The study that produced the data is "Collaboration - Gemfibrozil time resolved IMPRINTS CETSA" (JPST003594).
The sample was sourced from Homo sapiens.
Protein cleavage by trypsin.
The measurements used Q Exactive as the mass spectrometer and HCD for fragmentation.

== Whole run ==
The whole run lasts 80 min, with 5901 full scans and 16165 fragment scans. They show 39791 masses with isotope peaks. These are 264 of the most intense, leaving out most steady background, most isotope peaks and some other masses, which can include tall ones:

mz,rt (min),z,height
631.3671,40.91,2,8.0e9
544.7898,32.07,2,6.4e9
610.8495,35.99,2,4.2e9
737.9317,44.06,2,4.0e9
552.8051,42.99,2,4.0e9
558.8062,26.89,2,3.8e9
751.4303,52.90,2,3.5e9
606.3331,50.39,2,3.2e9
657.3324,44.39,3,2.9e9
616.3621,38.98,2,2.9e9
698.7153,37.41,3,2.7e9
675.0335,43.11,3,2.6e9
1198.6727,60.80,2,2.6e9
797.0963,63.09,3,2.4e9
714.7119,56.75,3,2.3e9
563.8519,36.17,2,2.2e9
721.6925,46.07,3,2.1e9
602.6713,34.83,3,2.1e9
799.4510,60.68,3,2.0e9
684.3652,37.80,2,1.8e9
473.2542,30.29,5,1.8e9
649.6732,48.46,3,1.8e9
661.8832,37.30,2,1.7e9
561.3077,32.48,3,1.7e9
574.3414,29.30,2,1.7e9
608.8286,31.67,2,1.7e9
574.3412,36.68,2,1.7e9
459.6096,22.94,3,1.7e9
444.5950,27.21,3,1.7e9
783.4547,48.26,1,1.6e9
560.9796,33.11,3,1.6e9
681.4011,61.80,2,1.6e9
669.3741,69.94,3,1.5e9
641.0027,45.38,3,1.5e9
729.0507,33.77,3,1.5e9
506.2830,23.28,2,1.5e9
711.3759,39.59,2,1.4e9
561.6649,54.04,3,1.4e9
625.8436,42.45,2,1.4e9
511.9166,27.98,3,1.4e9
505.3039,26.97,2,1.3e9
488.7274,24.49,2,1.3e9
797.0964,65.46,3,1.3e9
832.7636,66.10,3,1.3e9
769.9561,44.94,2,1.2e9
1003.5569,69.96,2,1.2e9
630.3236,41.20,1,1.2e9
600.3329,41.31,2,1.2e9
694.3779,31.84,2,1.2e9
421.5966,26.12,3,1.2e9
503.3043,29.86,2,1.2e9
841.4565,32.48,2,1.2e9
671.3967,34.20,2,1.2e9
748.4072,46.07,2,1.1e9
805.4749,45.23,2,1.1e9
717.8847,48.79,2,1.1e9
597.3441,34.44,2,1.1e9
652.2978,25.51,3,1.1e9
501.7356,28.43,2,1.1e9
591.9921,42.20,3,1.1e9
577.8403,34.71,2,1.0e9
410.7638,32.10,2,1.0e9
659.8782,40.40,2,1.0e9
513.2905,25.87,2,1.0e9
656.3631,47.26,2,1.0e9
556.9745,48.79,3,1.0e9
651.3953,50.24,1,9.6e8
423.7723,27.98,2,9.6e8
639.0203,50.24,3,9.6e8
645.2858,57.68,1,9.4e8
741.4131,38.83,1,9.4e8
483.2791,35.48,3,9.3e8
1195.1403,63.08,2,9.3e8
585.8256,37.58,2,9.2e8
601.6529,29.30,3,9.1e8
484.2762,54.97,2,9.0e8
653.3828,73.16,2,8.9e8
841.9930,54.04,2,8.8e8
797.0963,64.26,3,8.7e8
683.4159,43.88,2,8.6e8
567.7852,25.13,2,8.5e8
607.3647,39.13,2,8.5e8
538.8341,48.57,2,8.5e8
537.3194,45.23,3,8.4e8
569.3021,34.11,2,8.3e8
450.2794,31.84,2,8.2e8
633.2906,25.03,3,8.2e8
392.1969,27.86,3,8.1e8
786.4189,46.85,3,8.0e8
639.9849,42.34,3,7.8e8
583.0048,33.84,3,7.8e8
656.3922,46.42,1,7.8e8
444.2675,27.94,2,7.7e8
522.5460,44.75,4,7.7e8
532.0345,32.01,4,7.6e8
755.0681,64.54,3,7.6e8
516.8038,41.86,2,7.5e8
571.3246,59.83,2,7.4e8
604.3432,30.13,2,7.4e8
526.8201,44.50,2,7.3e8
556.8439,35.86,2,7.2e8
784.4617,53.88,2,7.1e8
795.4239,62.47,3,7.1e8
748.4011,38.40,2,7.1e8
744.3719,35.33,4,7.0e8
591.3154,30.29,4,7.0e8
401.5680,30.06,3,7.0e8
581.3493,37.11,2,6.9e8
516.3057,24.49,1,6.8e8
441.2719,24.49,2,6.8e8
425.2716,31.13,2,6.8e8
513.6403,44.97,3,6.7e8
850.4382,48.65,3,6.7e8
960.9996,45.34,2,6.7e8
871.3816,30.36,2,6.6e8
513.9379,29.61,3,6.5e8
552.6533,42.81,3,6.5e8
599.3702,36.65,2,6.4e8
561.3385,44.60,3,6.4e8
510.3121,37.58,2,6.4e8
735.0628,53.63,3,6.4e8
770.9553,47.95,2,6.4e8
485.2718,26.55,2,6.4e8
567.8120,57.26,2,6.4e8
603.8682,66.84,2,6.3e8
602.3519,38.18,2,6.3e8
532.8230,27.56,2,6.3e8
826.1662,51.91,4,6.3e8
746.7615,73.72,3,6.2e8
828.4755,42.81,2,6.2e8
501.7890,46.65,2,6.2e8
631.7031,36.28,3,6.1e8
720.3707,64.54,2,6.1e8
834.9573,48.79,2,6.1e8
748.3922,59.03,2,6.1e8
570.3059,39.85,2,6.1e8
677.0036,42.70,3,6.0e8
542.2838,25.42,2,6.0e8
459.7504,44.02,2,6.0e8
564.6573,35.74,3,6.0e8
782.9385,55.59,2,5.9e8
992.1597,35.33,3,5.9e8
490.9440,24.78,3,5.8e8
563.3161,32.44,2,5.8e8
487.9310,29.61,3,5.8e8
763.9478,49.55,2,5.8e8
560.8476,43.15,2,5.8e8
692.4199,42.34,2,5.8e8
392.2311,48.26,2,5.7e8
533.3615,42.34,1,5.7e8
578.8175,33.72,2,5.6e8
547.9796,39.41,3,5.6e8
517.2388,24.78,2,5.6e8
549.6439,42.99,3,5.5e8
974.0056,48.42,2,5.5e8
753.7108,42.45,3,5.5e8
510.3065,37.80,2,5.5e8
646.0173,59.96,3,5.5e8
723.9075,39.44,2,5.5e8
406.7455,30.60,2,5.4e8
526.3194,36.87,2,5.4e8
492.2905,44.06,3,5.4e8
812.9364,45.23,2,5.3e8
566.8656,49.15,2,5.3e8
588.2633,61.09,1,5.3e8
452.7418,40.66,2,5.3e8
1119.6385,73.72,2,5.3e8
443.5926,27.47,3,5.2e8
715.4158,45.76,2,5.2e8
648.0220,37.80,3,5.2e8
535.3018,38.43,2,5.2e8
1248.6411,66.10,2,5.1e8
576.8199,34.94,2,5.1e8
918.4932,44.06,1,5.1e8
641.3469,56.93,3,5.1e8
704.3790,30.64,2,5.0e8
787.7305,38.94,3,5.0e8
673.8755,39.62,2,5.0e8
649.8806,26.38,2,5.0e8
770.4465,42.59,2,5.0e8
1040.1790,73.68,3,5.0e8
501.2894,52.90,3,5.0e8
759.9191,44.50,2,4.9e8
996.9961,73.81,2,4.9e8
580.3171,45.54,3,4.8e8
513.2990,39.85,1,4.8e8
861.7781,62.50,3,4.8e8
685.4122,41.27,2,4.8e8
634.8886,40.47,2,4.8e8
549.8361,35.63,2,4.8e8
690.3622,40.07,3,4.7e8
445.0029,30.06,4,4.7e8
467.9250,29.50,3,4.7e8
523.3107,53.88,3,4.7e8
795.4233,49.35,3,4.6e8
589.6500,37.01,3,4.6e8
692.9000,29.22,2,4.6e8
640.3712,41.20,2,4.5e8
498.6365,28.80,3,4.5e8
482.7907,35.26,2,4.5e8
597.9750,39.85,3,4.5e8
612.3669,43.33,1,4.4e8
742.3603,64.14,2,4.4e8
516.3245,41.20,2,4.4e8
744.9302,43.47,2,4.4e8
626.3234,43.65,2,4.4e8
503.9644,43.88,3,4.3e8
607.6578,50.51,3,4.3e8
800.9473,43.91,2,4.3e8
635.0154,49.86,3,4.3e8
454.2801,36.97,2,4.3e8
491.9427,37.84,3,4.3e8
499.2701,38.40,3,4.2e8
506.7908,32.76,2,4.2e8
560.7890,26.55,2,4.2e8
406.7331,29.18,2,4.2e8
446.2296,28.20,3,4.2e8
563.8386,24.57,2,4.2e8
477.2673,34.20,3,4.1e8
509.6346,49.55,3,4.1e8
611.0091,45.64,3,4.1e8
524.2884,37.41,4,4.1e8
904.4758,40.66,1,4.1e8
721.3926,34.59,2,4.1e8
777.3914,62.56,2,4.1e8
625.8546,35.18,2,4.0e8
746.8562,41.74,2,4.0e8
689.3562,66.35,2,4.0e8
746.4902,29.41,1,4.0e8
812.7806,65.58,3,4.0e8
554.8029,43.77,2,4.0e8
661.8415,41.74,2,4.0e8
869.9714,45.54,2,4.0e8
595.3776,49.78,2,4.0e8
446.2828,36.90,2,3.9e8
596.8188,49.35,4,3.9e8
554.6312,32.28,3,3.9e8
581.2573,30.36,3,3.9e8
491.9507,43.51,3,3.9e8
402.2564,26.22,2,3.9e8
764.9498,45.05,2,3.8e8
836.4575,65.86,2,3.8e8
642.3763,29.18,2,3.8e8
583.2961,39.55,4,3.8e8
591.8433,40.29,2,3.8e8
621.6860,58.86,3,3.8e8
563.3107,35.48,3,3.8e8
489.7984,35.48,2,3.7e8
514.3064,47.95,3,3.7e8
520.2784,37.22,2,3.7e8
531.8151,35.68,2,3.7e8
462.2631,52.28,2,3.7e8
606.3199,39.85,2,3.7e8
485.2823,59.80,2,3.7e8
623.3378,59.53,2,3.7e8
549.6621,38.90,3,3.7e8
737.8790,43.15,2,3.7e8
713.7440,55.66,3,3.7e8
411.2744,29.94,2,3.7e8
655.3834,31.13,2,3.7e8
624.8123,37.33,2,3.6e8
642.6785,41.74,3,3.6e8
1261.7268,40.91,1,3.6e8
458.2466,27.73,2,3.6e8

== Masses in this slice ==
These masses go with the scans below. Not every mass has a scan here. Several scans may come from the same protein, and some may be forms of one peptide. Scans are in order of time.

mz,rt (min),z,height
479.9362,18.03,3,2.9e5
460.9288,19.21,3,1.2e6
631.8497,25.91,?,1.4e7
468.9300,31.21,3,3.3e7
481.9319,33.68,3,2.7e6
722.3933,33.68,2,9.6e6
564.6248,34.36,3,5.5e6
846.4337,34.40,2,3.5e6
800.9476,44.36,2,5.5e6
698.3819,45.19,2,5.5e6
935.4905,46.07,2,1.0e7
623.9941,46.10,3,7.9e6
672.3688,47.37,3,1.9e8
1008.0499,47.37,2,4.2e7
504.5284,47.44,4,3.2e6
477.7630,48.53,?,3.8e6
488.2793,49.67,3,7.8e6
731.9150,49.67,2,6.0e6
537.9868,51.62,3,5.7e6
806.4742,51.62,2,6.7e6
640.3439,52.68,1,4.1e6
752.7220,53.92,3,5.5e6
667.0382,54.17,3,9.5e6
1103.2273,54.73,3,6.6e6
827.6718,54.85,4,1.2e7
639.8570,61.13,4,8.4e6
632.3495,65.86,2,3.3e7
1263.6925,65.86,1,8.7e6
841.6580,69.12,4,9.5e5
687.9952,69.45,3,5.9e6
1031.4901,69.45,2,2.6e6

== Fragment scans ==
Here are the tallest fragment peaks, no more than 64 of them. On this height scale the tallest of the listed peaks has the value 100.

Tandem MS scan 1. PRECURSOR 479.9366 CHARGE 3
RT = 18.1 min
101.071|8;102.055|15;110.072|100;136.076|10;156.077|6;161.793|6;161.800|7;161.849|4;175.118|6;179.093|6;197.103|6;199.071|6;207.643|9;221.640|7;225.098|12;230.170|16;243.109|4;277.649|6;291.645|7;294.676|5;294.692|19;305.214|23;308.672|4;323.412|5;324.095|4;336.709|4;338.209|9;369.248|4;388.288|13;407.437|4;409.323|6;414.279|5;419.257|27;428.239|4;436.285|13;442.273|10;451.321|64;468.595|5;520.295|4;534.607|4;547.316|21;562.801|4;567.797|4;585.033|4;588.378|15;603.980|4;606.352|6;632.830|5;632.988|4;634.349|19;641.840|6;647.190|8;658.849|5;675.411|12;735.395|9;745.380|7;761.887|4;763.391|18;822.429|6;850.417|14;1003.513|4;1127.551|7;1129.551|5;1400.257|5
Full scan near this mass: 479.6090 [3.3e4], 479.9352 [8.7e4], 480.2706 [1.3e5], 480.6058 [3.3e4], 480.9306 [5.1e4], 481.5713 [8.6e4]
Top hit: (+304.21)-NQSESHK(+304.21)
Estimated confidence: near certain
Fragment assignments: 101.071 (Q immonium) | 102.055 (E immonium) | 110.072 (H immonium) | 197.103 (int(SH-CO)) | 225.098 (int(SH)) | 294.692 (y2^2+) | 305.214 (tag ion) | 338.209 (y3^2+) | 419.257 (b1) | 451.321 (y1) | 547.316 (b2) | 588.378 (y2) | 606.352 (a3) | 634.349 (b3) | 675.411 (y3) | 735.395 (a4) | 745.380 (b4-H2O) | 763.391 (b4) | 822.429 (a5) | 850.417 (b5)

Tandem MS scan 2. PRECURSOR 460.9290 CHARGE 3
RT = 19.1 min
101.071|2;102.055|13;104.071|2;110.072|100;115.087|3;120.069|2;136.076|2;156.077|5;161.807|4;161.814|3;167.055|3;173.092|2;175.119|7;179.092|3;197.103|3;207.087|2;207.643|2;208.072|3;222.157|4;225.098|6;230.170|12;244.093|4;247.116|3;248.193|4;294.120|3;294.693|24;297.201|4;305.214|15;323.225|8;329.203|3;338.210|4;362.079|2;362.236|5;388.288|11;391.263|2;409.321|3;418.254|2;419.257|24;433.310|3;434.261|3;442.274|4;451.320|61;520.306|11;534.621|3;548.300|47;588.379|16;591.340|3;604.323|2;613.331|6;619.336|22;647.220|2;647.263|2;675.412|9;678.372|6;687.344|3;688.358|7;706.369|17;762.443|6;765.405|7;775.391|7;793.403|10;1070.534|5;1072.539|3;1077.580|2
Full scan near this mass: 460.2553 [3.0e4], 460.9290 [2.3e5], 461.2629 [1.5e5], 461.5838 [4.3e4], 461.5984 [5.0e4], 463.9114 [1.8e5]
Top hit: (+304.21)-NEASSHK(+304.21)
Estimated confidence: near certain
Fragment assignments: 102.055 (E immonium) | 110.072 (H immonium) | 197.103 (int(SH-CO)) | 207.087 (int(SH-H2O)) | 225.098 (int(SH)) | 294.693 (y2^2+) | 305.214 (tag ion) | 329.203 (y3-H2O^2+) | 338.210 (y3^2+) | 391.263 (a1) | 419.257 (b1) | 433.310 (y1-H2O) | 451.320 (y1) | 520.306 (a2) | 548.300 (b2) | 588.379 (y2) | 591.340 (a3) | 619.336 (b3) | 675.412 (y3) | 678.372 (a4) | 688.358 (b4-H2O) | 706.369 (b4) | 762.443 (y4) | 765.405 (a5) | 775.391 (b5-H2O) | 793.403 (b5)

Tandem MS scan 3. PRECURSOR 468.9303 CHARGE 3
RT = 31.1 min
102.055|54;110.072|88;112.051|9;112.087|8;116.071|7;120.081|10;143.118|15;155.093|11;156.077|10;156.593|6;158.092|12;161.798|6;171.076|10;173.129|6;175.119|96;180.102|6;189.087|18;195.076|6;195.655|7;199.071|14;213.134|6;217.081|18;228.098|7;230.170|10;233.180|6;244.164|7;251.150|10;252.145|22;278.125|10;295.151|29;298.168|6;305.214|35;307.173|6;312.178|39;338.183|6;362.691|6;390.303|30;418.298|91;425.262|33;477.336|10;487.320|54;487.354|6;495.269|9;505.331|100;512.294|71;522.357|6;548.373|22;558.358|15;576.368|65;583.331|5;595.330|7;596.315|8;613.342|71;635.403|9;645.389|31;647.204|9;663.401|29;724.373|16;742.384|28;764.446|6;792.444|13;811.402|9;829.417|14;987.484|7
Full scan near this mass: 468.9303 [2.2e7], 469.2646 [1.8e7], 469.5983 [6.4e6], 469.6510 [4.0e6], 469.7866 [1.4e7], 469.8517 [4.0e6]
Top hit: (+304.21)-LSASETSLHR
Estimated confidence: near certain
Fragment assignments: 102.055 (E immonium) | 110.072 (H immonium) | 112.087 (R-NH3 immonium) | 156.593 (y2^2+) | 158.092 (y1-NH3) | 171.076 (int(TS-H2O)) | 175.119 (y1) | 189.087 (int(TS)) | 199.071 (int(SE-H2O)) | 213.134 (y3^2+) | 217.081 (int(SE)) | 251.150 (int(LH)) | 295.151 (y2-NH3) | 298.168 (y5-H2O^2+) | 305.214 (tag ion) | 307.173 (y5^2+) | 312.178 (y2) | 338.183 (int(SLH)) | 362.691 (y6-H2O^2+) | 390.303 (a1) | 418.298 (b1) | 425.262 (y3) | 477.336 (a2) | 487.320 (b2-H2O) | 495.269 (y4-NH3) | 505.331 (b2) | 512.294 (y4) | 548.373 (a3) | 558.358 (b3-H2O) | 576.368 (b3) | 595.330 (y5-H2O) | 596.315 (y5-NH3) | 613.342 (y5) | 635.403 (a4) | 645.389 (b4-H2O) | 663.401 (b4) | 724.373 (y6-H2O) | 742.384 (y6) | 764.446 (a5) | 792.444 (b5) | 811.402 (y7-H2O) | 829.417 (y7) | 987.484 (y9)

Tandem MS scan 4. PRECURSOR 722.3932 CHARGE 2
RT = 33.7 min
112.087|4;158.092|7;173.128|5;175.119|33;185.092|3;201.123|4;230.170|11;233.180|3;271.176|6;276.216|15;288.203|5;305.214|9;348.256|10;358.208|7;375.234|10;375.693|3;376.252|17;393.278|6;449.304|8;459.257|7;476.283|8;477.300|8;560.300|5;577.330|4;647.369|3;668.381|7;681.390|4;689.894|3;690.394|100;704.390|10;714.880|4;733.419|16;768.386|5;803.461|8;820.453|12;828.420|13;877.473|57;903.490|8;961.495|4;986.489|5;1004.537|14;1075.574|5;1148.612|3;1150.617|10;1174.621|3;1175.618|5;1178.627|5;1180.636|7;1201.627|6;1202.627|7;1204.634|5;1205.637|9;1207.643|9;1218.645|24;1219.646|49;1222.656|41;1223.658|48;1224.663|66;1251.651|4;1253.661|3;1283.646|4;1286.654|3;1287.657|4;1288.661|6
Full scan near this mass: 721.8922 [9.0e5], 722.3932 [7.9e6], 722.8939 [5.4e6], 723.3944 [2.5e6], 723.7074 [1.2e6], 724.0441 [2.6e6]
Top hit: (+304.21)-ATM(+15.99)SGVTTSLR
Estimated confidence: near certain
Fragment assignments: 112.087 (R-NH3 immonium) | 158.092 (y1-NH3) | 175.119 (y1) | 271.176 (y2-NH3) | 288.203 (y2) | 305.214 (tag ion) | 348.256 (a1) | 358.208 (y3-NH3) | 375.234 (y3) | 376.252 (b1) | 449.304 (a2) | 459.257 (y4-NH3) | 476.283 (y4) | 477.300 (b2) | 560.300 (y5-NH3) | 577.330 (y5) | 647.369 (b4-CH4SO) | 690.394 (precursor-CH4SO^2+) | 704.390 (b5-CH4SO) | 733.419 (y7) | 768.386 (b5) | 803.461 (b6-CH4SO) | 820.453 (y8) | 903.490 (y9-CH4SO) | 1004.537 (y10-CH4SO) | 1251.651 (b10-H2O)

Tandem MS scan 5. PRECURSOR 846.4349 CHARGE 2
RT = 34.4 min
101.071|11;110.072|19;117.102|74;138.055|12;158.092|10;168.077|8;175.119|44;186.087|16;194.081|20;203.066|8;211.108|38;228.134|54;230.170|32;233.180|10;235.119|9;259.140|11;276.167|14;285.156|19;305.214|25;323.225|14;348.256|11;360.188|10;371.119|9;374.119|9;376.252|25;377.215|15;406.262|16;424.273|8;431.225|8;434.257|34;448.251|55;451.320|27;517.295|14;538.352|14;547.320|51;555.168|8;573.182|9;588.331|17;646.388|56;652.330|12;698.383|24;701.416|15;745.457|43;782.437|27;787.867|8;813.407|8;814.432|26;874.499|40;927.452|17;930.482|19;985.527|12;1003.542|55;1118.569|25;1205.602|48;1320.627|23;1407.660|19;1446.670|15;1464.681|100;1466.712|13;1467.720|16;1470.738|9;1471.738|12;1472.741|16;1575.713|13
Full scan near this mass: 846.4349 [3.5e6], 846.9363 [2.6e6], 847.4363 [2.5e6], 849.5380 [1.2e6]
Top hit: (+304.21)-EM(+15.99)AINDC(+57.02)SK(+304.21)
Estimated confidence: very likely
Fragment assignments: 305.214 (tag ion) | 406.262 (a1) | 434.257 (b1) | 451.320 (y1) | 517.295 (b2-CH4SO) | 538.352 (y2) | 588.331 (b3-CH4SO) | 652.330 (b3) | 698.383 (y3) | 701.416 (b4-CH4SO) | 813.407 (y4) | 814.432 (precursor-CH4SO^2+) | 927.452 (y5) | 930.482 (b6-CH4SO)

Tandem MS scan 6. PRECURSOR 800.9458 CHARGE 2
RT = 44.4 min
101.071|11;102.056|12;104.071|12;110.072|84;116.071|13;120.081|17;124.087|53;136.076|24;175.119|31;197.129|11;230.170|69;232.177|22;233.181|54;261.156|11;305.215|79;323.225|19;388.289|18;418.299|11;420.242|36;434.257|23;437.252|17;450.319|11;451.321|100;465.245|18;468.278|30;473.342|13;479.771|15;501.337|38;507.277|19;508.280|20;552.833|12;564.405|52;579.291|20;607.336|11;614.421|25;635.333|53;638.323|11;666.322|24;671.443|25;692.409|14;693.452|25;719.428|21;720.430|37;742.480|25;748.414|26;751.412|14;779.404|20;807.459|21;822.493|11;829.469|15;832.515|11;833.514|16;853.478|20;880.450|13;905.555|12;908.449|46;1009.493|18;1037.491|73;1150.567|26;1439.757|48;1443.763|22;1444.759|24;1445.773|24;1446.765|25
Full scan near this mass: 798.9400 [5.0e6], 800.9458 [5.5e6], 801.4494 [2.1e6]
Top hit: (+304.21)-DSQIC(+57.02)ELK(+304.21)
Estimated confidence: very likely
Fragment assignments: 101.071 (Q immonium) | 102.056 (E immonium) | 305.215 (tag ion) | 420.242 (b1) | 451.321 (y1) | 507.277 (b2) | 564.405 (y2) | 607.336 (a3) | 635.333 (b3) | 693.452 (y3) | 748.414 (b4) | 853.478 (y4) | 880.450 (a5) | 908.449 (b5) | 1009.493 (a6) | 1037.491 (b6) | 1150.567 (b7)

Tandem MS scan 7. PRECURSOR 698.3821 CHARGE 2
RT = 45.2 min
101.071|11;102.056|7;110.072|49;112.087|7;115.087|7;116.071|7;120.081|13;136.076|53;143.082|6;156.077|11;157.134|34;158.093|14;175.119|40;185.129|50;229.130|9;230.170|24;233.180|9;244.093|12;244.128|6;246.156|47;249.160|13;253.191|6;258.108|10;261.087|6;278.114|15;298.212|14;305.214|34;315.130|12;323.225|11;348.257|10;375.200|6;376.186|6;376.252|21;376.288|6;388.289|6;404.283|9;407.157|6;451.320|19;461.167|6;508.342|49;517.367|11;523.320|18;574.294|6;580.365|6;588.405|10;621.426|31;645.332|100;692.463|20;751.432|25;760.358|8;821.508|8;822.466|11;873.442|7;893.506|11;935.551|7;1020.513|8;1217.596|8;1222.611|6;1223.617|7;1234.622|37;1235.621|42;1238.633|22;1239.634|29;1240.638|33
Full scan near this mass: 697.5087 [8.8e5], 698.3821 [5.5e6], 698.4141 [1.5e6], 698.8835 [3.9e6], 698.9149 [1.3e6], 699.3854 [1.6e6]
Top hit: (+304.21)-AFIDAAQEAR
Estimated confidence: near certain
Fragment assignments: 101.071 (Q immonium) | 102.056 (E immonium) | 112.087 (R-NH3 immonium) | 120.081 (F immonium) | 158.093 (y1-NH3) | 175.119 (y1) | 229.130 (y2-NH3) | 246.156 (y2) | 258.108 (int(DAA)) | 305.214 (tag ion) | 348.257 (a1) | 375.200 (y3) | 376.186 (int(FID)) | 376.252 (b1) | 523.320 (b2) | 574.294 (y5) | 645.332 (y6) | 751.432 (b4) | 760.358 (y7) | 822.466 (b5) | 873.442 (y8) | 893.506 (b6) | 1020.513 (y9)

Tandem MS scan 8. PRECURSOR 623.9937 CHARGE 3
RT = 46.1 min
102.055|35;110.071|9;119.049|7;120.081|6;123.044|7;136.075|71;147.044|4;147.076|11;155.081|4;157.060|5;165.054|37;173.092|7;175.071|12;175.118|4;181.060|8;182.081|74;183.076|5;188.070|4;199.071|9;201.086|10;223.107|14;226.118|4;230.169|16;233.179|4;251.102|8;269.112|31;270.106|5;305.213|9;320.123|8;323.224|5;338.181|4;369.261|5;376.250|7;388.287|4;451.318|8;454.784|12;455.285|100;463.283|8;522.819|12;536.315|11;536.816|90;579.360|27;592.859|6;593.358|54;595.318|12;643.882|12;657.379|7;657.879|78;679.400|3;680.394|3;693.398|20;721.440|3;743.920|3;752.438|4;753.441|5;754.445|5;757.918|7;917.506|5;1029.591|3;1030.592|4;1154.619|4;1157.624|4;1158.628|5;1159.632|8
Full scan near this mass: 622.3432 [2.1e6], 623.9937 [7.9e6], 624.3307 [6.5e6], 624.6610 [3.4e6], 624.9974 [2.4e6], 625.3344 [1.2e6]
Top hit: (+304.21)-K(+304.21)GDYIEAESSY
Estimated confidence: near certain
Fragment assignments: 102.055 (E immonium) | 136.075 (Y immonium) | 147.076 (int(SS-CO)) | 157.060 (int(SS-H2O)) | 173.092 (int(EA-CO)) | 175.071 (int(SS)) | 182.081 (y1) | 183.076 (int(EA-H2O)) | 201.086 (int(EA)) | 251.102 (y2-H2O) | 269.112 (y2) | 305.213 (tag ion) | 369.261 (b1^2+) | 455.285 (b3^2+) | 536.816 (b4^2+) | 593.358 (b5^2+) | 657.879 (b6^2+) | 693.398 (b7^2+) | 757.918 (b8^2+)

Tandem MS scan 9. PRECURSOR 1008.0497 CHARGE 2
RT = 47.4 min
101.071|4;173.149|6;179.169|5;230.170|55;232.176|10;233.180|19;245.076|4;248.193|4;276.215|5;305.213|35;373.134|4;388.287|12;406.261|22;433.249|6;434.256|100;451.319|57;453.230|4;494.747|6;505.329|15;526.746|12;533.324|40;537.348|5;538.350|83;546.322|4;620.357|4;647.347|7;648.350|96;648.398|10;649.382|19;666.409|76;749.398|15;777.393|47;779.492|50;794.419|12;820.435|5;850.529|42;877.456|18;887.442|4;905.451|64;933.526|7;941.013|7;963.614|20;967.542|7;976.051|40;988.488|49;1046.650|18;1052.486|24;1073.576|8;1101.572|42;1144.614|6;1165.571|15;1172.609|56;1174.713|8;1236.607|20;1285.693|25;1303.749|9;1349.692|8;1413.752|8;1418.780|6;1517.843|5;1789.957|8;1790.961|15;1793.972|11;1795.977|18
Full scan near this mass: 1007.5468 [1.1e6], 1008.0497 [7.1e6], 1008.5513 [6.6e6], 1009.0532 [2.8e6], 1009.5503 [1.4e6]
Top hit: (+304.21)-EVDEQM(+15.99)LAIQSK(+304.21)
Estimated confidence: near certain
Fragment assignments: 101.071 (Q immonium) | 245.076 (int(DE)) | 305.213 (tag ion) | 373.134 (int(DEQ)) | 406.261 (a1) | 434.256 (b1) | 451.319 (y1) | 505.329 (a2) | 533.324 (b2) | 538.350 (y2) | 620.357 (a3) | 648.350 (b3) | 648.398 (y3-H2O) | 649.382 (y3-NH3) | 666.409 (y3) | 749.398 (a4) | 777.393 (b4) | 779.492 (y4) | 850.529 (y5) | 877.456 (a5) | 887.442 (b5-H2O) | 905.451 (b5) | 963.614 (y6) | 976.051 (precursor-CH4SO^2+) | 988.488 (b6-CH4SO) | 1046.650 (y7-CH4SO) | 1052.486 (b6) | 1101.572 (b7-CH4SO) | 1165.571 (b7) | 1172.609 (b8-CH4SO) | 1174.713 (y8-CH4SO) | 1236.607 (b8) | 1285.693 (b9-CH4SO) | 1303.749 (y9-CH4SO) | 1349.692 (b9) | 1413.752 (b10-CH4SO) | 1418.780 (y10-CH4SO) | 1517.843 (y11-CH4SO)

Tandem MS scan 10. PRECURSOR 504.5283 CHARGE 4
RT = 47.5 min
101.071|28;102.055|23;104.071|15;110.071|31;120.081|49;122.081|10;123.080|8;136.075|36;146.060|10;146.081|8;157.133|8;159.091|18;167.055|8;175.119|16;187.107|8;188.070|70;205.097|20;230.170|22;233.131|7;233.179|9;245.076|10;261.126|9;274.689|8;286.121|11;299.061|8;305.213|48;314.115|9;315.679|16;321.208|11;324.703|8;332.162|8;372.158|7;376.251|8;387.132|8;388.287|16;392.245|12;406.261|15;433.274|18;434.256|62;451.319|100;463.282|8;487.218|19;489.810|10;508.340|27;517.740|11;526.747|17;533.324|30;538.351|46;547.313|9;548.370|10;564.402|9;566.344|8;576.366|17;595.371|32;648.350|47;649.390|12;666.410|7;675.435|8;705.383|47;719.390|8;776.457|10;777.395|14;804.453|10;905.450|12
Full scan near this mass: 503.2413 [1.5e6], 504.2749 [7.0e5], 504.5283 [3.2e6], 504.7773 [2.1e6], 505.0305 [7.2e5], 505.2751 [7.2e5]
The same neutral mass as scan 9, in a different charge state and at about the same time. Shared peaks include scan 9's b1, b2, b3, b4, b5, y1, y2 and y3.
Top hit: (+304.21)-EVDEQM(+15.99)LAIQSK(+304.21)
Estimated confidence: near certain
Fragment assignments: 101.071 (Q immonium) | 102.055 (E immonium) | 305.213 (tag ion) | 324.703 (y3-H2O^2+) | 332.162 (int(M(+15.99)LA)) | 406.261 (a1) | 434.256 (b1) | 451.319 (y1) | 533.324 (b2) | 538.351 (y2) | 547.313 (y7-NH3^2+) | 648.350 (b3) | 666.410 (y3) | 777.395 (b4) | 905.450 (b5)

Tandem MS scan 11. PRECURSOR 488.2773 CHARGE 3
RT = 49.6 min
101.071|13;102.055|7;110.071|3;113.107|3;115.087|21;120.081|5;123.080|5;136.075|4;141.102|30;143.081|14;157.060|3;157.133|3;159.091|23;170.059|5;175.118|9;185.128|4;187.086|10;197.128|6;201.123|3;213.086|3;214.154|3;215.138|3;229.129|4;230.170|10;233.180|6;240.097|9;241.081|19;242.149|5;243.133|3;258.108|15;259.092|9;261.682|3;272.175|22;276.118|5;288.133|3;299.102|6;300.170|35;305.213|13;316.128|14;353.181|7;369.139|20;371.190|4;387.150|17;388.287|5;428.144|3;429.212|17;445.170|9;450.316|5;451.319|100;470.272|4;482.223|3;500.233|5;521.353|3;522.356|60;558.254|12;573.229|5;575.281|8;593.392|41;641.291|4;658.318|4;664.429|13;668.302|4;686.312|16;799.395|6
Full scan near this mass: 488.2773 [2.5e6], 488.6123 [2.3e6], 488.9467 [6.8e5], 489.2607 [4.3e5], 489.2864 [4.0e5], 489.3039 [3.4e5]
Top hit: LWEEQLAAAK(+304.21)
Estimated confidence: near certain
Fragment assignments: 101.071 (Q immonium) | 102.055 (E immonium) | 115.087 (int(AA-CO)) | 143.081 (int(AA)) | 157.133 (int(LA-CO)) | 159.091 (W immonium) | 185.128 (int(LA)) | 214.154 (int(QL-CO)) | 240.097 (int(EQ-H2O)) | 241.081 (int(EE-H2O)) | 242.149 (int(QL)) | 258.108 (int(EQ)) | 259.092 (int(EE)) | 261.682 (y2^2+) | 272.175 (a2) | 288.133 (int(WE-CO)) | 300.170 (b2) | 305.213 (tag ion) | 316.128 (int(WE)) | 353.181 (int(EQL-H2O)) | 369.139 (int(EEQ-H2O)) | 371.190 (int(EQL)) | 387.150 (int(EEQ)) | 429.212 (b3) | 445.170 (int(WEE)) | 451.319 (y1) | 500.233 (int(EEQL)) | 522.356 (y2) | 558.254 (b4) | 573.229 (int(WEEQ)) | 593.392 (y3) | 658.318 (a5) | 664.429 (y4) | 668.302 (b5-H2O) | 686.312 (b5) | 799.395 (b6)

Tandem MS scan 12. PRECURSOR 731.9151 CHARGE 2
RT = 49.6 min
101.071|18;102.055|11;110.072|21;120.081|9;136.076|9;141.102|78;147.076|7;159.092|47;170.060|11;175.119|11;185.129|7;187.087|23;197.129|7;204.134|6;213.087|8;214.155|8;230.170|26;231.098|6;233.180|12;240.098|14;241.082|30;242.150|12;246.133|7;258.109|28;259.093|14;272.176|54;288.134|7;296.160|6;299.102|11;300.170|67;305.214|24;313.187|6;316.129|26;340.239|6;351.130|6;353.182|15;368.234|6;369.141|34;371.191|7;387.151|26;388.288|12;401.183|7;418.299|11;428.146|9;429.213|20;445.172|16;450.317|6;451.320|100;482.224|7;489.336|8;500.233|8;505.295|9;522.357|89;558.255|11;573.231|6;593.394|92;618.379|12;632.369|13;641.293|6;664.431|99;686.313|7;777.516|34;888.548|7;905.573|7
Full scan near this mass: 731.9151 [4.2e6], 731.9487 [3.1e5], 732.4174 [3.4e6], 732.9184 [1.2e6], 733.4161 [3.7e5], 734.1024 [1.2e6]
The same neutral mass as scan 11, in a different charge state and at about the same time. The peaks in common include that scan's b2, b3, b4, b5, y1, y2, y3 and y4.
Top hit: LWEEQLAAAK(+304.21)
Estimated confidence: near certain
Fragment assignments: 101.071 (Q immonium) | 102.055 (E immonium) | 159.092 (W immonium) | 185.129 (int(LA)) | 214.155 (int(QL-CO)) | 231.098 (int(EE-CO)) | 240.098 (int(EQ-H2O)) | 241.082 (int(EE-H2O)) | 242.150 (int(QL)) | 258.109 (int(EQ)) | 259.093 (int(EE)) | 272.176 (a2) | 288.134 (int(WE-CO)) | 300.170 (b2) | 305.214 (tag ion) | 313.187 (int(QLA)) | 316.129 (int(WE)) | 353.182 (int(EQL-H2O)) | 369.141 (int(EEQ-H2O)) | 371.191 (int(EQL)) | 387.151 (int(EEQ)) | 429.213 (b3) | 445.172 (int(WEE)) | 451.320 (y1) | 500.233 (int(EEQL)) | 522.357 (y2) | 558.255 (b4) | 573.231 (int(WEEQ)) | 593.394 (y3) | 664.431 (y4) | 686.313 (b5) | 777.516 (y5) | 888.548 (y6-NH3) | 905.573 (y6)

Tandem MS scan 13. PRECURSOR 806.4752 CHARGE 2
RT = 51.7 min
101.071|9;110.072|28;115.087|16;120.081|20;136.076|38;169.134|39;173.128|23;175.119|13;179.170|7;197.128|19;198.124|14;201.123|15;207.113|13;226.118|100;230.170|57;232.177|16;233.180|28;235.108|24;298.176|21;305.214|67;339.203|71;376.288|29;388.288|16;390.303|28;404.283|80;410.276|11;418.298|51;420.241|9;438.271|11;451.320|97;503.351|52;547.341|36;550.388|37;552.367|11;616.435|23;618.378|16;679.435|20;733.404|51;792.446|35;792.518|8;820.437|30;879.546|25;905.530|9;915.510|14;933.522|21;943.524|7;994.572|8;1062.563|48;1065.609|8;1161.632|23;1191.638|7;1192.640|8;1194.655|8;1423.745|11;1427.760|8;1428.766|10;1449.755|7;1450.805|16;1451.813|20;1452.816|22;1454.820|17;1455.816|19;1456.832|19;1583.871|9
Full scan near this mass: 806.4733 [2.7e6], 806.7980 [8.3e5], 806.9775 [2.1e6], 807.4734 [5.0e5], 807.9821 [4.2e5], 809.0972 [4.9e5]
Top hit: (+304.21)-LEADSLEVK(+304.21)
Estimated confidence: near certain
Fragment assignments: 305.214 (tag ion) | 390.303 (a1) | 418.298 (b1) | 451.320 (y1) | 547.341 (b2) | 550.388 (y2) | 618.378 (b3) | 679.435 (y3) | 733.404 (b4) | 792.446 (a5) | 792.518 (y4) | 820.437 (b5) | 879.546 (y5) | 905.530 (a6) | 915.510 (b6-H2O) | 933.522 (b6) | 994.572 (y6) | 1062.563 (b7) | 1065.609 (y7) | 1161.632 (b8) | 1194.655 (y8)

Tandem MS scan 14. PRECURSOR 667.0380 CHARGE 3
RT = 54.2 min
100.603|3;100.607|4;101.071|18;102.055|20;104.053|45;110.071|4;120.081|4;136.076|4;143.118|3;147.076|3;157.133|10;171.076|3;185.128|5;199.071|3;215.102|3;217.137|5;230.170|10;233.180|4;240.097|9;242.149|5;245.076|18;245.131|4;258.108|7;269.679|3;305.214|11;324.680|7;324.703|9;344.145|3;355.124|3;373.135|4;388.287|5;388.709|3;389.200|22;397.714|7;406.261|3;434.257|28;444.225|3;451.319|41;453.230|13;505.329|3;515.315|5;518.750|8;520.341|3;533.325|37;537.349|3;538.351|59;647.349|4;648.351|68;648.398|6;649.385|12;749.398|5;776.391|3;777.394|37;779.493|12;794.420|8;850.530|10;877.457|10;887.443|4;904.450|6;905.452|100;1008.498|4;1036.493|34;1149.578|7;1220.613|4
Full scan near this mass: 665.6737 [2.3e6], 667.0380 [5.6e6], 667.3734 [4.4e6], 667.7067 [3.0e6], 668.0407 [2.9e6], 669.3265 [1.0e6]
Relative to scan 10, the neutral mass is about 15.99 Da lighter. The peaks in common include that scan's b1, b2, b3, b4, b5, y1 and y2.
Top hit: (+304.21)-EVDEQMLAIQSK(+304.21)
Estimated confidence: near certain
Fragment assignments: 101.071 (Q immonium) | 102.055 (E immonium) | 104.053 (M immonium) | 157.133 (int(LA-CO)) | 185.128 (int(LA)) | 215.102 (int(VD)) | 217.137 (int(ML-CO)) | 240.097 (int(EQ-H2O)) | 242.149 (int(IQ)) | 245.076 (int(DE)) | 245.131 (int(ML)) | 258.108 (int(EQ)) | 269.679 (y2^2+) | 305.214 (tag ion) | 324.703 (y3-H2O^2+) | 344.145 (int(VDE)) | 355.124 (int(DEQ-H2O)) | 373.135 (int(DEQ)) | 406.261 (a1) | 434.257 (b1) | 444.225 (int(QMLA)) | 451.319 (y1) | 505.329 (a2) | 515.315 (b2-H2O) | 520.341 (y2-H2O) | 533.325 (b2) | 538.351 (y2) | 648.351 (b3) | 648.398 (y3-H2O) | 649.385 (y3-NH3) | 749.398 (a4) | 777.394 (b4) | 779.493 (y4) | 850.530 (y5) | 877.457 (a5) | 887.443 (b5-H2O) | 905.452 (b5) | 1008.498 (a6) | 1036.493 (b6) | 1149.578 (b7) | 1220.613 (b8)

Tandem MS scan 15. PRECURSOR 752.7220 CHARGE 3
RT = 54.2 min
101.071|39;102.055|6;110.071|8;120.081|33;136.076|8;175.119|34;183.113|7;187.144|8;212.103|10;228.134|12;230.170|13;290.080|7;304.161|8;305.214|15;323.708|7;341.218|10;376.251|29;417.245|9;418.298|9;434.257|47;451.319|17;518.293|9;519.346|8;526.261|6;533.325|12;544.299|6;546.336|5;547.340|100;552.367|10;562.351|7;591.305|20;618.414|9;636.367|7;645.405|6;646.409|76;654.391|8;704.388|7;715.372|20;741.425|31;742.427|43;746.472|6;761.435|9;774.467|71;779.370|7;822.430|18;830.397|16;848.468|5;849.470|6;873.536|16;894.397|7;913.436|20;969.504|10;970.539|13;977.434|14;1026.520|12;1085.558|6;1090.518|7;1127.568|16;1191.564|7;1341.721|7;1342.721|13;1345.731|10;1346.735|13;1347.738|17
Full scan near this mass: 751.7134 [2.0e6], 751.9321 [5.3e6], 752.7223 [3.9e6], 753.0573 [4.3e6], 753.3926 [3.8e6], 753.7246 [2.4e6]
Top hit: (+304.21)-ELVQVQTLM(+15.99)DNM(+15.99)TLER
Estimated confidence: near certain
Fragment assignments: 101.071 (Q immonium) | 102.055 (E immonium) | 175.119 (y1) | 304.161 (y2) | 305.214 (tag ion) | 341.218 (int(LVQ)) | 417.245 (y3) | 434.257 (b1) | 518.293 (y4) | 519.346 (a2) | 547.340 (b2) | 618.414 (a3) | 646.409 (b3) | 715.372 (y6-CH4SO) | 746.472 (a4) | 774.467 (b4) | 779.370 (y6) | 830.397 (y7-CH4SO) | 873.536 (b5) | 894.397 (y7) | 977.434 (y8-CH4SO) | 1090.518 (y9-CH4SO) | 1191.564 (y10-CH4SO) | 1345.731 (b9-NH3) | 1346.735 (b9-NH3 isotope) | 1347.738 (b9-NH3 2nd isotope)
Likely co-fragmented peptide: (+304.21)-LDIDSPPITAR [z=2] - 533.325 (b2) | 654.391 (y6) | 741.425 (y7) | 761.435 (b4) | 848.468 (b5)

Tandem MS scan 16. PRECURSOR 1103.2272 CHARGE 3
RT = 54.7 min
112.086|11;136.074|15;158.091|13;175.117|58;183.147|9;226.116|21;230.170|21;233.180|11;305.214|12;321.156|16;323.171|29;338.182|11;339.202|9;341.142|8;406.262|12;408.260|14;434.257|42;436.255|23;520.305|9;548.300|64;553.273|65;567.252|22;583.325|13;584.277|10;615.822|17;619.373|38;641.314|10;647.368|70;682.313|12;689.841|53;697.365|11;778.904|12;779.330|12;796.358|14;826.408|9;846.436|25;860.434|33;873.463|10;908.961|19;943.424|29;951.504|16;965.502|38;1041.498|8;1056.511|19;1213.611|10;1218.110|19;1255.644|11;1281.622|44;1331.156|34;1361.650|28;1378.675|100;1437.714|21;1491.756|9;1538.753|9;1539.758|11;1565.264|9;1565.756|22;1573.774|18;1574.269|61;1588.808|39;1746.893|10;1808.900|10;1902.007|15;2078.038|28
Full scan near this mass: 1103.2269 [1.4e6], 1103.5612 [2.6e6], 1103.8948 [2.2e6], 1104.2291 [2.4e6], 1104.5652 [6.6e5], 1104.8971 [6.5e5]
Top hit: (+304.21)-ENVPENSRPATGYPLPPQIFNESQYR
Estimated confidence: near certain
Fragment assignments: 112.086 (R-NH3 immonium) | 136.074 (Y immonium) | 158.091 (y1-NH3) | 175.117 (y1) | 226.116 (int(PQ)) | 305.214 (tag ion) | 321.156 (y2-NH3) | 323.171 (int(PPQ)) | 338.182 (y2) | 339.202 (int(PQI)) | 341.142 (int(PEN)) | 406.262 (a1) | 434.257 (b1) | 436.255 (int(LPPQ)) | 520.305 (a2) | 548.300 (b2) | 553.273 (y4) | 583.325 (int(PPQIF)) | 584.277 (y9-NH3^2+) | 615.822 (b8^2+) | 619.373 (a3) | 641.314 (y10^2+) | 647.368 (b3) | 682.313 (y5) | 689.841 (y11^2+) | 697.365 (int(PPQIFN)) | 778.904 (b12^2+) | 779.330 (y6-NH3) | 796.358 (y6) | 860.434 (b13^2+) | 873.463 (b5) | 908.961 (b14^2+) | 943.424 (y7) | 965.502 (b15^2+) | 1056.511 (y8) | 1213.611 (b8-NH3) | 1218.110 (y21^2+) | 1281.622 (y10) | 1331.156 (y23^2+) | 1361.650 (y11-NH3) | 1378.675 (y11) | 1437.714 (y25^2+) | 1491.756 (y12) | 1539.758 (b12-NH3) | 1588.808 (y13) | 1808.900 (y15) | 2078.038 (y18)

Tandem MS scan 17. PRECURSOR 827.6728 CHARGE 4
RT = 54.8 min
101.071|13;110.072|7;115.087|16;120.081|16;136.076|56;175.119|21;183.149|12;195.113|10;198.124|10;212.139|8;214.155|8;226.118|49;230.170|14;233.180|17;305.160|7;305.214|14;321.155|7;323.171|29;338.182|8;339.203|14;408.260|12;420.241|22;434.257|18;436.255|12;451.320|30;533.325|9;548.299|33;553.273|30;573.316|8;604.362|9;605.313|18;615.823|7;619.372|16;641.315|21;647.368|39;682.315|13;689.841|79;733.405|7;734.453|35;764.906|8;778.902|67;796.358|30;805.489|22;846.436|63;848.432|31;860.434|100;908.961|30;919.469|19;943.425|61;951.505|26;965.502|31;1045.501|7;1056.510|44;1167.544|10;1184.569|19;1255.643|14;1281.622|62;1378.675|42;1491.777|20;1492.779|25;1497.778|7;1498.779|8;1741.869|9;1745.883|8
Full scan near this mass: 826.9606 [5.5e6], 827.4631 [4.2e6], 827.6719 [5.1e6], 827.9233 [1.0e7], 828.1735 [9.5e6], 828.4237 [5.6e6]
Same neutral mass as scan 16, at another charge and at about the same time. The peaks in common include that scan's y5, y6, y7, y8, y10, y10^2+, y11 and y11^2+.
Top hit: (+304.21)-ENVPENSRPATGYPLPPQIFNESQYR
Estimated confidence: near certain
Fragment assignments: 101.071 (Q immonium) | 120.081 (F immonium) | 136.076 (Y immonium) | 175.119 (y1) | 195.113 (int(PP)) | 198.124 (int(PQ-CO)) | 226.118 (int(PQ)) | 305.214 (tag ion) | 321.155 (y2-NH3) | 323.171 (int(PPQ)) | 338.182 (y2) | 339.203 (int(PQI)) | 434.257 (b1) | 436.255 (int(LPPQ)) | 548.299 (b2) | 553.273 (y4) | 615.823 (b8^2+) | 619.372 (a3) | 641.315 (y10^2+) | 647.368 (b3) | 682.315 (y5) | 689.841 (y11^2+) | 778.902 (b12^2+) | 796.358 (y6) | 860.434 (b13^2+) | 908.961 (b14^2+) | 943.425 (y7) | 965.502 (b15^2+) | 1056.510 (y8) | 1167.544 (y9-NH3) | 1184.569 (y9) | 1281.622 (y10) | 1378.675 (y11)
Likely co-fragmented peptide: (+304.21)-DLAEDAPWK(+304.21) [z=2] - 451.320 (y1) | 533.325 (b2) | 604.362 (b3) | 733.405 (b4) | 734.453 (y3) | 805.489 (y4) | 848.432 (b5) | 919.469 (b6)

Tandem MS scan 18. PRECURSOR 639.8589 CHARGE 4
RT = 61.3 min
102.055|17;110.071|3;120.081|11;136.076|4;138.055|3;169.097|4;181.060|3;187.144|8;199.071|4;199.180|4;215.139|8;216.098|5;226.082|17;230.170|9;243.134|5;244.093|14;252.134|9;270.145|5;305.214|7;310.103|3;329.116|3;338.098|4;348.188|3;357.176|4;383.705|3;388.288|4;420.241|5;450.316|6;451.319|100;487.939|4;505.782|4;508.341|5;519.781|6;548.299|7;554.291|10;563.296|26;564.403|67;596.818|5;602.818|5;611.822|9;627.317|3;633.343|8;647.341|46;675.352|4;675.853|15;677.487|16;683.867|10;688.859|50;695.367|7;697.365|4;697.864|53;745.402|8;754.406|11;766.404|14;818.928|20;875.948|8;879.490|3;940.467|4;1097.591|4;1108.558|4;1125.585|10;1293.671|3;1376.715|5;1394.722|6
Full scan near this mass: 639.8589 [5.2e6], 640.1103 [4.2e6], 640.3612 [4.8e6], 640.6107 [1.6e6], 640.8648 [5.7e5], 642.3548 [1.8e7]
Top hit: (+304.21)-DRDVTFSPATIENELIK(+304.21)
Estimated confidence: near certain
Fragment assignments: 102.055 (E immonium) | 120.081 (F immonium) | 169.097 (int(PA)) | 187.144 (int(TI-CO)) | 215.139 (int(TI)) | 216.098 (int(EN-CO)) | 226.082 (int(EN-H2O)) | 243.134 (int(IE)) | 244.093 (int(EN)) | 252.134 (int(PAT-H2O)) | 270.145 (int(PAT)) | 305.214 (tag ion) | 357.176 (int(IEN)) | 420.241 (b1) | 451.319 (y1) | 519.781 (b6^2+) | 554.291 (b7-H2O^2+) | 563.296 (b7^2+) | 564.403 (y2) | 602.818 (b8-H2O^2+) | 611.822 (b8^2+) | 647.341 (b9^2+) | 677.487 (y3) | 688.859 (b10-H2O^2+) | 697.864 (b10^2+) | 745.402 (b11-H2O^2+) | 754.406 (b11^2+) | 818.928 (b12^2+) | 875.948 (b13^2+) | 940.467 (b14^2+) | 1097.591 (a7) | 1108.558 (b7-NH3) | 1125.585 (b7) | 1293.671 (b9) | 1376.715 (b10-H2O) | 1394.722 (b10)

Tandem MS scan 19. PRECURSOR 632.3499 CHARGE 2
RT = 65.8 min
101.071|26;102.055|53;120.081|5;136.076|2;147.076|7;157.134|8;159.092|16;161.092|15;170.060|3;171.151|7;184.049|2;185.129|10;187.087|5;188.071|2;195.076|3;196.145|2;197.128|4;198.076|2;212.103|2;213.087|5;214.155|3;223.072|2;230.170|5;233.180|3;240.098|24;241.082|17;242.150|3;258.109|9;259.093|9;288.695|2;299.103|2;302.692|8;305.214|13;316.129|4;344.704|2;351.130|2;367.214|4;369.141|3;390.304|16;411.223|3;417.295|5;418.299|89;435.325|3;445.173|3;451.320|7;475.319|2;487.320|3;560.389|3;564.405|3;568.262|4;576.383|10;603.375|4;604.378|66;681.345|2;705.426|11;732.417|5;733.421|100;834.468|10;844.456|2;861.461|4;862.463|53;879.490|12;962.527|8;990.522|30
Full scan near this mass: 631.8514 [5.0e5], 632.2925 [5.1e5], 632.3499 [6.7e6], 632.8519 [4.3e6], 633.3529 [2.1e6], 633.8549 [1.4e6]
Top hit: (+304.21)-LWEEQLAA
Estimated confidence: near certain
Fragment assignments: 101.071 (Q immonium) | 102.055 (E immonium) | 157.134 (int(LA-CO)) | 159.092 (W immonium) | 161.092 (y2) | 185.129 (int(LA)) | 214.155 (int(QL-CO)) | 240.098 (int(EQ-H2O)) | 241.082 (int(EE-H2O)) | 242.150 (int(QL)) | 258.109 (int(EQ)) | 259.093 (int(EE)) | 305.214 (tag ion) | 316.129 (int(WE)) | 390.304 (a1) | 418.299 (b1) | 445.173 (int(WEE)) | 576.383 (a2) | 604.378 (b2) | 705.426 (a3) | 733.421 (b3) | 834.468 (a4) | 844.456 (b4-H2O) | 862.463 (b4) | 962.527 (a5) | 990.522 (b5)

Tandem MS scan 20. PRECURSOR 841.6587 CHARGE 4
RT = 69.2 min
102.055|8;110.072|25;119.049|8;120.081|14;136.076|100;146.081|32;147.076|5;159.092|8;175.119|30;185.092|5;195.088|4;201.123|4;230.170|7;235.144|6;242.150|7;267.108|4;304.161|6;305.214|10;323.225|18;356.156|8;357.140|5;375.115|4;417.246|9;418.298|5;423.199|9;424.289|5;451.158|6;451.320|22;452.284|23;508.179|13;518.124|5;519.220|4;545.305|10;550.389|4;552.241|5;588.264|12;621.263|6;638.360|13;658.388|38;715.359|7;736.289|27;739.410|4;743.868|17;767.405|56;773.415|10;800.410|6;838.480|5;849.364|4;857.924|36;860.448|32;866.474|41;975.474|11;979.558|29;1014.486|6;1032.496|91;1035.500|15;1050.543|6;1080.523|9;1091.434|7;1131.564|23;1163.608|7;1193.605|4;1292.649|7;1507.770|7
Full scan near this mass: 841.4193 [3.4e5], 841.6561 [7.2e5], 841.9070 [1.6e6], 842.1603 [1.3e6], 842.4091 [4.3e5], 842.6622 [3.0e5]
Top hit: (+304.21)-FWEVIS(-18.01)DEHGIDPSGNYVGDSDLQLER
Estimated confidence: toss-up
Other possibilities: (+304.21)-FWEVISD(-18.01)EHGIDPSGNYVGDSDLQLER [toss-up]
Fragment assignments, taking the likeliest candidate: 102.055 (E immonium) | 110.072 (H immonium) | 120.081 (F immonium) | 136.076 (Y immonium) | 159.092 (W immonium) | 175.119 (y1) | 185.092 (int(PS)) | 195.088 (int(HG)) | 242.150 (int(LQ)) | 267.108 (int(EH)) | 304.161 (y2) | 305.214 (tag ion) | 356.156 (int(PSGN)) | 357.140 (int(DPSG)) | 375.115 (int(GDSD)) | 417.246 (y3) | 423.199 (int(HGID)) | 424.289 (a1) | 451.158 (int(S(-18.01)DEH)) | 452.284 (b1) | 519.220 (int(PSGNY)) | 545.305 (y4) | 638.360 (b2) | 658.388 (y5) | 715.359 (b9^2+) | 739.410 (a3) | 743.868 (b10^2+) | 767.405 (b3) | 773.415 (y6) | 800.410 (b11^2+) | 838.480 (a4) | 857.924 (b12^2+) | 860.448 (y7) | 866.474 (b4) | 975.474 (y8) | 979.558 (b5) | 1014.486 (y9-H2O) | 1032.496 (y9) | 1035.500 (b16^2+) | 1131.564 (y10) | 1163.608 (b7) | 1292.649 (b8)

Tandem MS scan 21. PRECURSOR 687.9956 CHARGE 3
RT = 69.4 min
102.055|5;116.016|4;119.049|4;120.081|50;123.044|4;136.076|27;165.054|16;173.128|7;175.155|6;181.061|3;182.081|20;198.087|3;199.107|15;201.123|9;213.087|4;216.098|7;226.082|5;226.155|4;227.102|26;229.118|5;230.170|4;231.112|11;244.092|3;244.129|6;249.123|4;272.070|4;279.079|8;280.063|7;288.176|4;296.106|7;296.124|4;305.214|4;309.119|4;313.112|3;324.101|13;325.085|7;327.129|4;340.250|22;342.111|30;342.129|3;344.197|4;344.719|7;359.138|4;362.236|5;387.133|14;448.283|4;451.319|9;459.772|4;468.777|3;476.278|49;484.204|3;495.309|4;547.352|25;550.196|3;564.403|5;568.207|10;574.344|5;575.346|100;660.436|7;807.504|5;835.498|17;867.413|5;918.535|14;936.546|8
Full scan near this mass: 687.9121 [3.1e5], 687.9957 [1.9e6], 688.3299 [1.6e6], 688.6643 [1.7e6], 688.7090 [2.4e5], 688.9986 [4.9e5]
Top hit: (+304.21)-GNVLFTVENTDPEC(+57.02)Y
Estimated confidence: near certain
Fragment assignments: 102.055 (E immonium) | 120.081 (F immonium) | 136.076 (Y immonium) | 173.128 (int(TV-CO)) | 182.081 (y1) | 198.087 (int(NT-H2O)) | 199.107 (int(PE-CO)) | 201.123 (int(TV)) | 213.087 (int(DP)) | 216.098 (int(NT)) | 226.082 (int(EN-H2O)) | 227.102 (int(PE)) | 229.118 (int(VE)) | 231.112 (int(FT-H2O)) | 244.092 (int(EN)) | 249.123 (int(FT)) | 305.214 (tag ion) | 324.101 (y2-H2O) | 342.111 (y2) | 342.129 (int(DPE)) | 362.236 (b1) | 387.133 (int(PEC(+57.02))) | 448.283 (a2) | 476.278 (b2) | 547.352 (a3) | 550.196 (y4-H2O) | 568.207 (y4) | 575.346 (b3) | 807.504 (a5) | 835.498 (b5) | 918.535 (b6-H2O) | 936.546 (b6)

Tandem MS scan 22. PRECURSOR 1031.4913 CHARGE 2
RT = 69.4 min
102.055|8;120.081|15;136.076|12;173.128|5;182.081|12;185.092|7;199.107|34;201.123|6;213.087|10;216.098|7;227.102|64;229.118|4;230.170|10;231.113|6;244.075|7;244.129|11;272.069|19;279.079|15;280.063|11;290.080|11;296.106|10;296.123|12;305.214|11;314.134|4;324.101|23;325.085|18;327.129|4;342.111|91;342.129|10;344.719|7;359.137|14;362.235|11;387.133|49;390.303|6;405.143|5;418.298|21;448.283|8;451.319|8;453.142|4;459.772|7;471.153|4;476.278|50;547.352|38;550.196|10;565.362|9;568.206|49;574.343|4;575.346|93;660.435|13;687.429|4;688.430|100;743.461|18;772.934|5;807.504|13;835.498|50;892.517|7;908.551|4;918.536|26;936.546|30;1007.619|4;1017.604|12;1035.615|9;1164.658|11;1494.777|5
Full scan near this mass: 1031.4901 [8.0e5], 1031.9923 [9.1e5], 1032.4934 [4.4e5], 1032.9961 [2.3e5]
Same neutral mass as scan 21, at another charge and at about the same time. The peaks in common include scan 21's b1, b2, b3, b5, b6, y1, y2 and y4.
Top hit: (+304.21)-GNVLFTVENTDPEC(+57.02)Y
Estimated confidence: near certain
Fragment assignments: 102.055 (E immonium) | 120.081 (F immonium) | 136.076 (Y immonium) | 173.128 (int(TV-CO)) | 182.081 (y1) | 185.092 (int(DP-CO)) | 199.107 (int(PE-CO)) | 201.123 (int(TV)) | 213.087 (int(DP)) | 216.098 (int(NT)) | 227.102 (int(PE)) | 229.118 (int(VE)) | 272.069 (int(EC(+57.02)-H2O)) | 290.080 (int(EC(+57.02))) | 296.123 (int(TDP-H2O)) | 305.214 (tag ion) | 314.134 (int(TDP)) | 324.101 (y2-H2O) | 342.111 (y2) | 342.129 (int(DPE)) | 362.235 (b1) | 387.133 (int(PEC(+57.02))) | 448.283 (a2) | 453.142 (y3-H2O) | 471.153 (y3) | 476.278 (b2) | 547.352 (a3) | 550.196 (y4-H2O) | 568.206 (y4) | 575.346 (b3) | 660.435 (a4) | 688.430 (b4) | 807.504 (a5) | 835.498 (b5) | 908.551 (a6) | 918.536 (b6-H2O) | 936.546 (b6) | 1007.619 (a7) | 1017.604 (b7-H2O) | 1035.615 (b7) | 1164.658 (b8) | 1494.777 (b11)

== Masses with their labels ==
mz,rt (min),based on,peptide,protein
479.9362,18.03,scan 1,(+304.21)-NQSESHK(+304.21),EEA1
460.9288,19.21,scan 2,(+304.21)-NEASSHK(+304.21),TUBB3
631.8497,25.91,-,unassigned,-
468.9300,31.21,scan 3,(+304.21)-LSASETSLHR,EEA1
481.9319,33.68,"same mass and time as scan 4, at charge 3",(+304.21)-ATM(+15.99)SGVTTSLR,TUBB3 (or a close relative)
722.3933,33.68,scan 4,(+304.21)-ATM(+15.99)SGVTTSLR,TUBB3 (or a close relative)
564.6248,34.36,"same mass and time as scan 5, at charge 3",(+304.21)-EM(+15.99)AINDC(+57.02)SK(+304.21),TTC1
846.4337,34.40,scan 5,(+304.21)-EM(+15.99)AINDC(+57.02)SK(+304.21),TTC1
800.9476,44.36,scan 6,(+304.21)-DSQIC(+57.02)ELK(+304.21),MANF (or a close relative)
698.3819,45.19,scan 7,(+304.21)-AFIDAAQEAR,PRKCSH
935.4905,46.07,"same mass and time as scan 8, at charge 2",(+304.21)-K(+304.21)GDYIEAESSY,TTC1
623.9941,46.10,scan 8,(+304.21)-K(+304.21)GDYIEAESSY,TTC1
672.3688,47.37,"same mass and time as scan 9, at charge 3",(+304.21)-EVDEQM(+15.99)LAIQSK(+304.21),TUBB3 (or a close relative)
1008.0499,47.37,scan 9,(+304.21)-EVDEQM(+15.99)LAIQSK(+304.21),TUBB3 (or a close relative)
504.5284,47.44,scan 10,(+304.21)-EVDEQM(+15.99)LAIQSK(+304.21),TUBB3 (or a close relative)
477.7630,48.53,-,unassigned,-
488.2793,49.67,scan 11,LWEEQLAAAK(+304.21),PRKCSH
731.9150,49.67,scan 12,LWEEQLAAAK(+304.21),PRKCSH
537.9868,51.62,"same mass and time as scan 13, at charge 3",(+304.21)-LEADSLEVK(+304.21),EEA1
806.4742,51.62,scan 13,(+304.21)-LEADSLEVK(+304.21),EEA1
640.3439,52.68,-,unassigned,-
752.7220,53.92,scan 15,(+304.21)-ELVQVQTLM(+15.99)DNM(+15.99)TLER,EEA1
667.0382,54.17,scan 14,(+304.21)-EVDEQMLAIQSK(+304.21),TUBB3 (or a close relative)
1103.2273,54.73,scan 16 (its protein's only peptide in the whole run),(+304.21)-ENVPENSRPATGYPLPPQIFNESQYR,SH3BGRL (rests on one peptide)
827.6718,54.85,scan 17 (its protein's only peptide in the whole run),(+304.21)-ENVPENSRPATGYPLPPQIFNESQYR,SH3BGRL (rests on one peptide)
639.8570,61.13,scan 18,(+304.21)-DRDVTFSPATIENELIK(+304.21),MANF
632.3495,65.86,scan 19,(+304.21)-LWEEQLAA,PRKCSH
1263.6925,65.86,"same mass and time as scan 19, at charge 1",(+304.21)-LWEEQLAA,PRKCSH
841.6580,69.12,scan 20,(+304.21)-FWEVIS(-18.01)DEHGIDPSGNYVGDSDLQLER (site uncertain),TUBB3
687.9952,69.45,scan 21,(+304.21)-GNVLFTVENTDPEC(+57.02)Y,NAMPT
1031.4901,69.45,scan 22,(+304.21)-GNVLFTVENTDPEC(+57.02)Y,NAMPT

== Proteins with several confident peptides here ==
- Scans 1, 3, 13 and 15: 4 peptides of Early endosome antigen 1 (EEA1, Q15075). These scans cover residues 229-244, 353-362, 586-592 and 735-743 of its 1411 residues.
- Scans 2, 4, 9, 10, 14 and 20: 4 peptides of Tubulin beta-3 chain (TUBB3, Q13509). These scans cover residues 20-46, 52-58, 231-241 and 325-336 of its 450 residues. 2 of the peptides could also come from a close relative.
- Scans 5 and 8: 2 peptides of Tetratricopeptide repeat protein 1 (TTC1, Q99614). These scans cover residues 129-139 and 172-180 of its 292 residues.
- Scans 6 and 18: 2 peptides of Mesencephalic astrocyte-derived neurotrophic factor (MANF, P55145). These scans cover residues 46-62 and 113-120 of its 182 residues. 1 of the peptides could also come from a close relative.
- Scans 7, 11, 12 and 19: 3 peptides of Glucosidase 2 subunit beta (PRKCSH, P14314). These scans cover residues 197-206 and 365-374 of its 528 residues.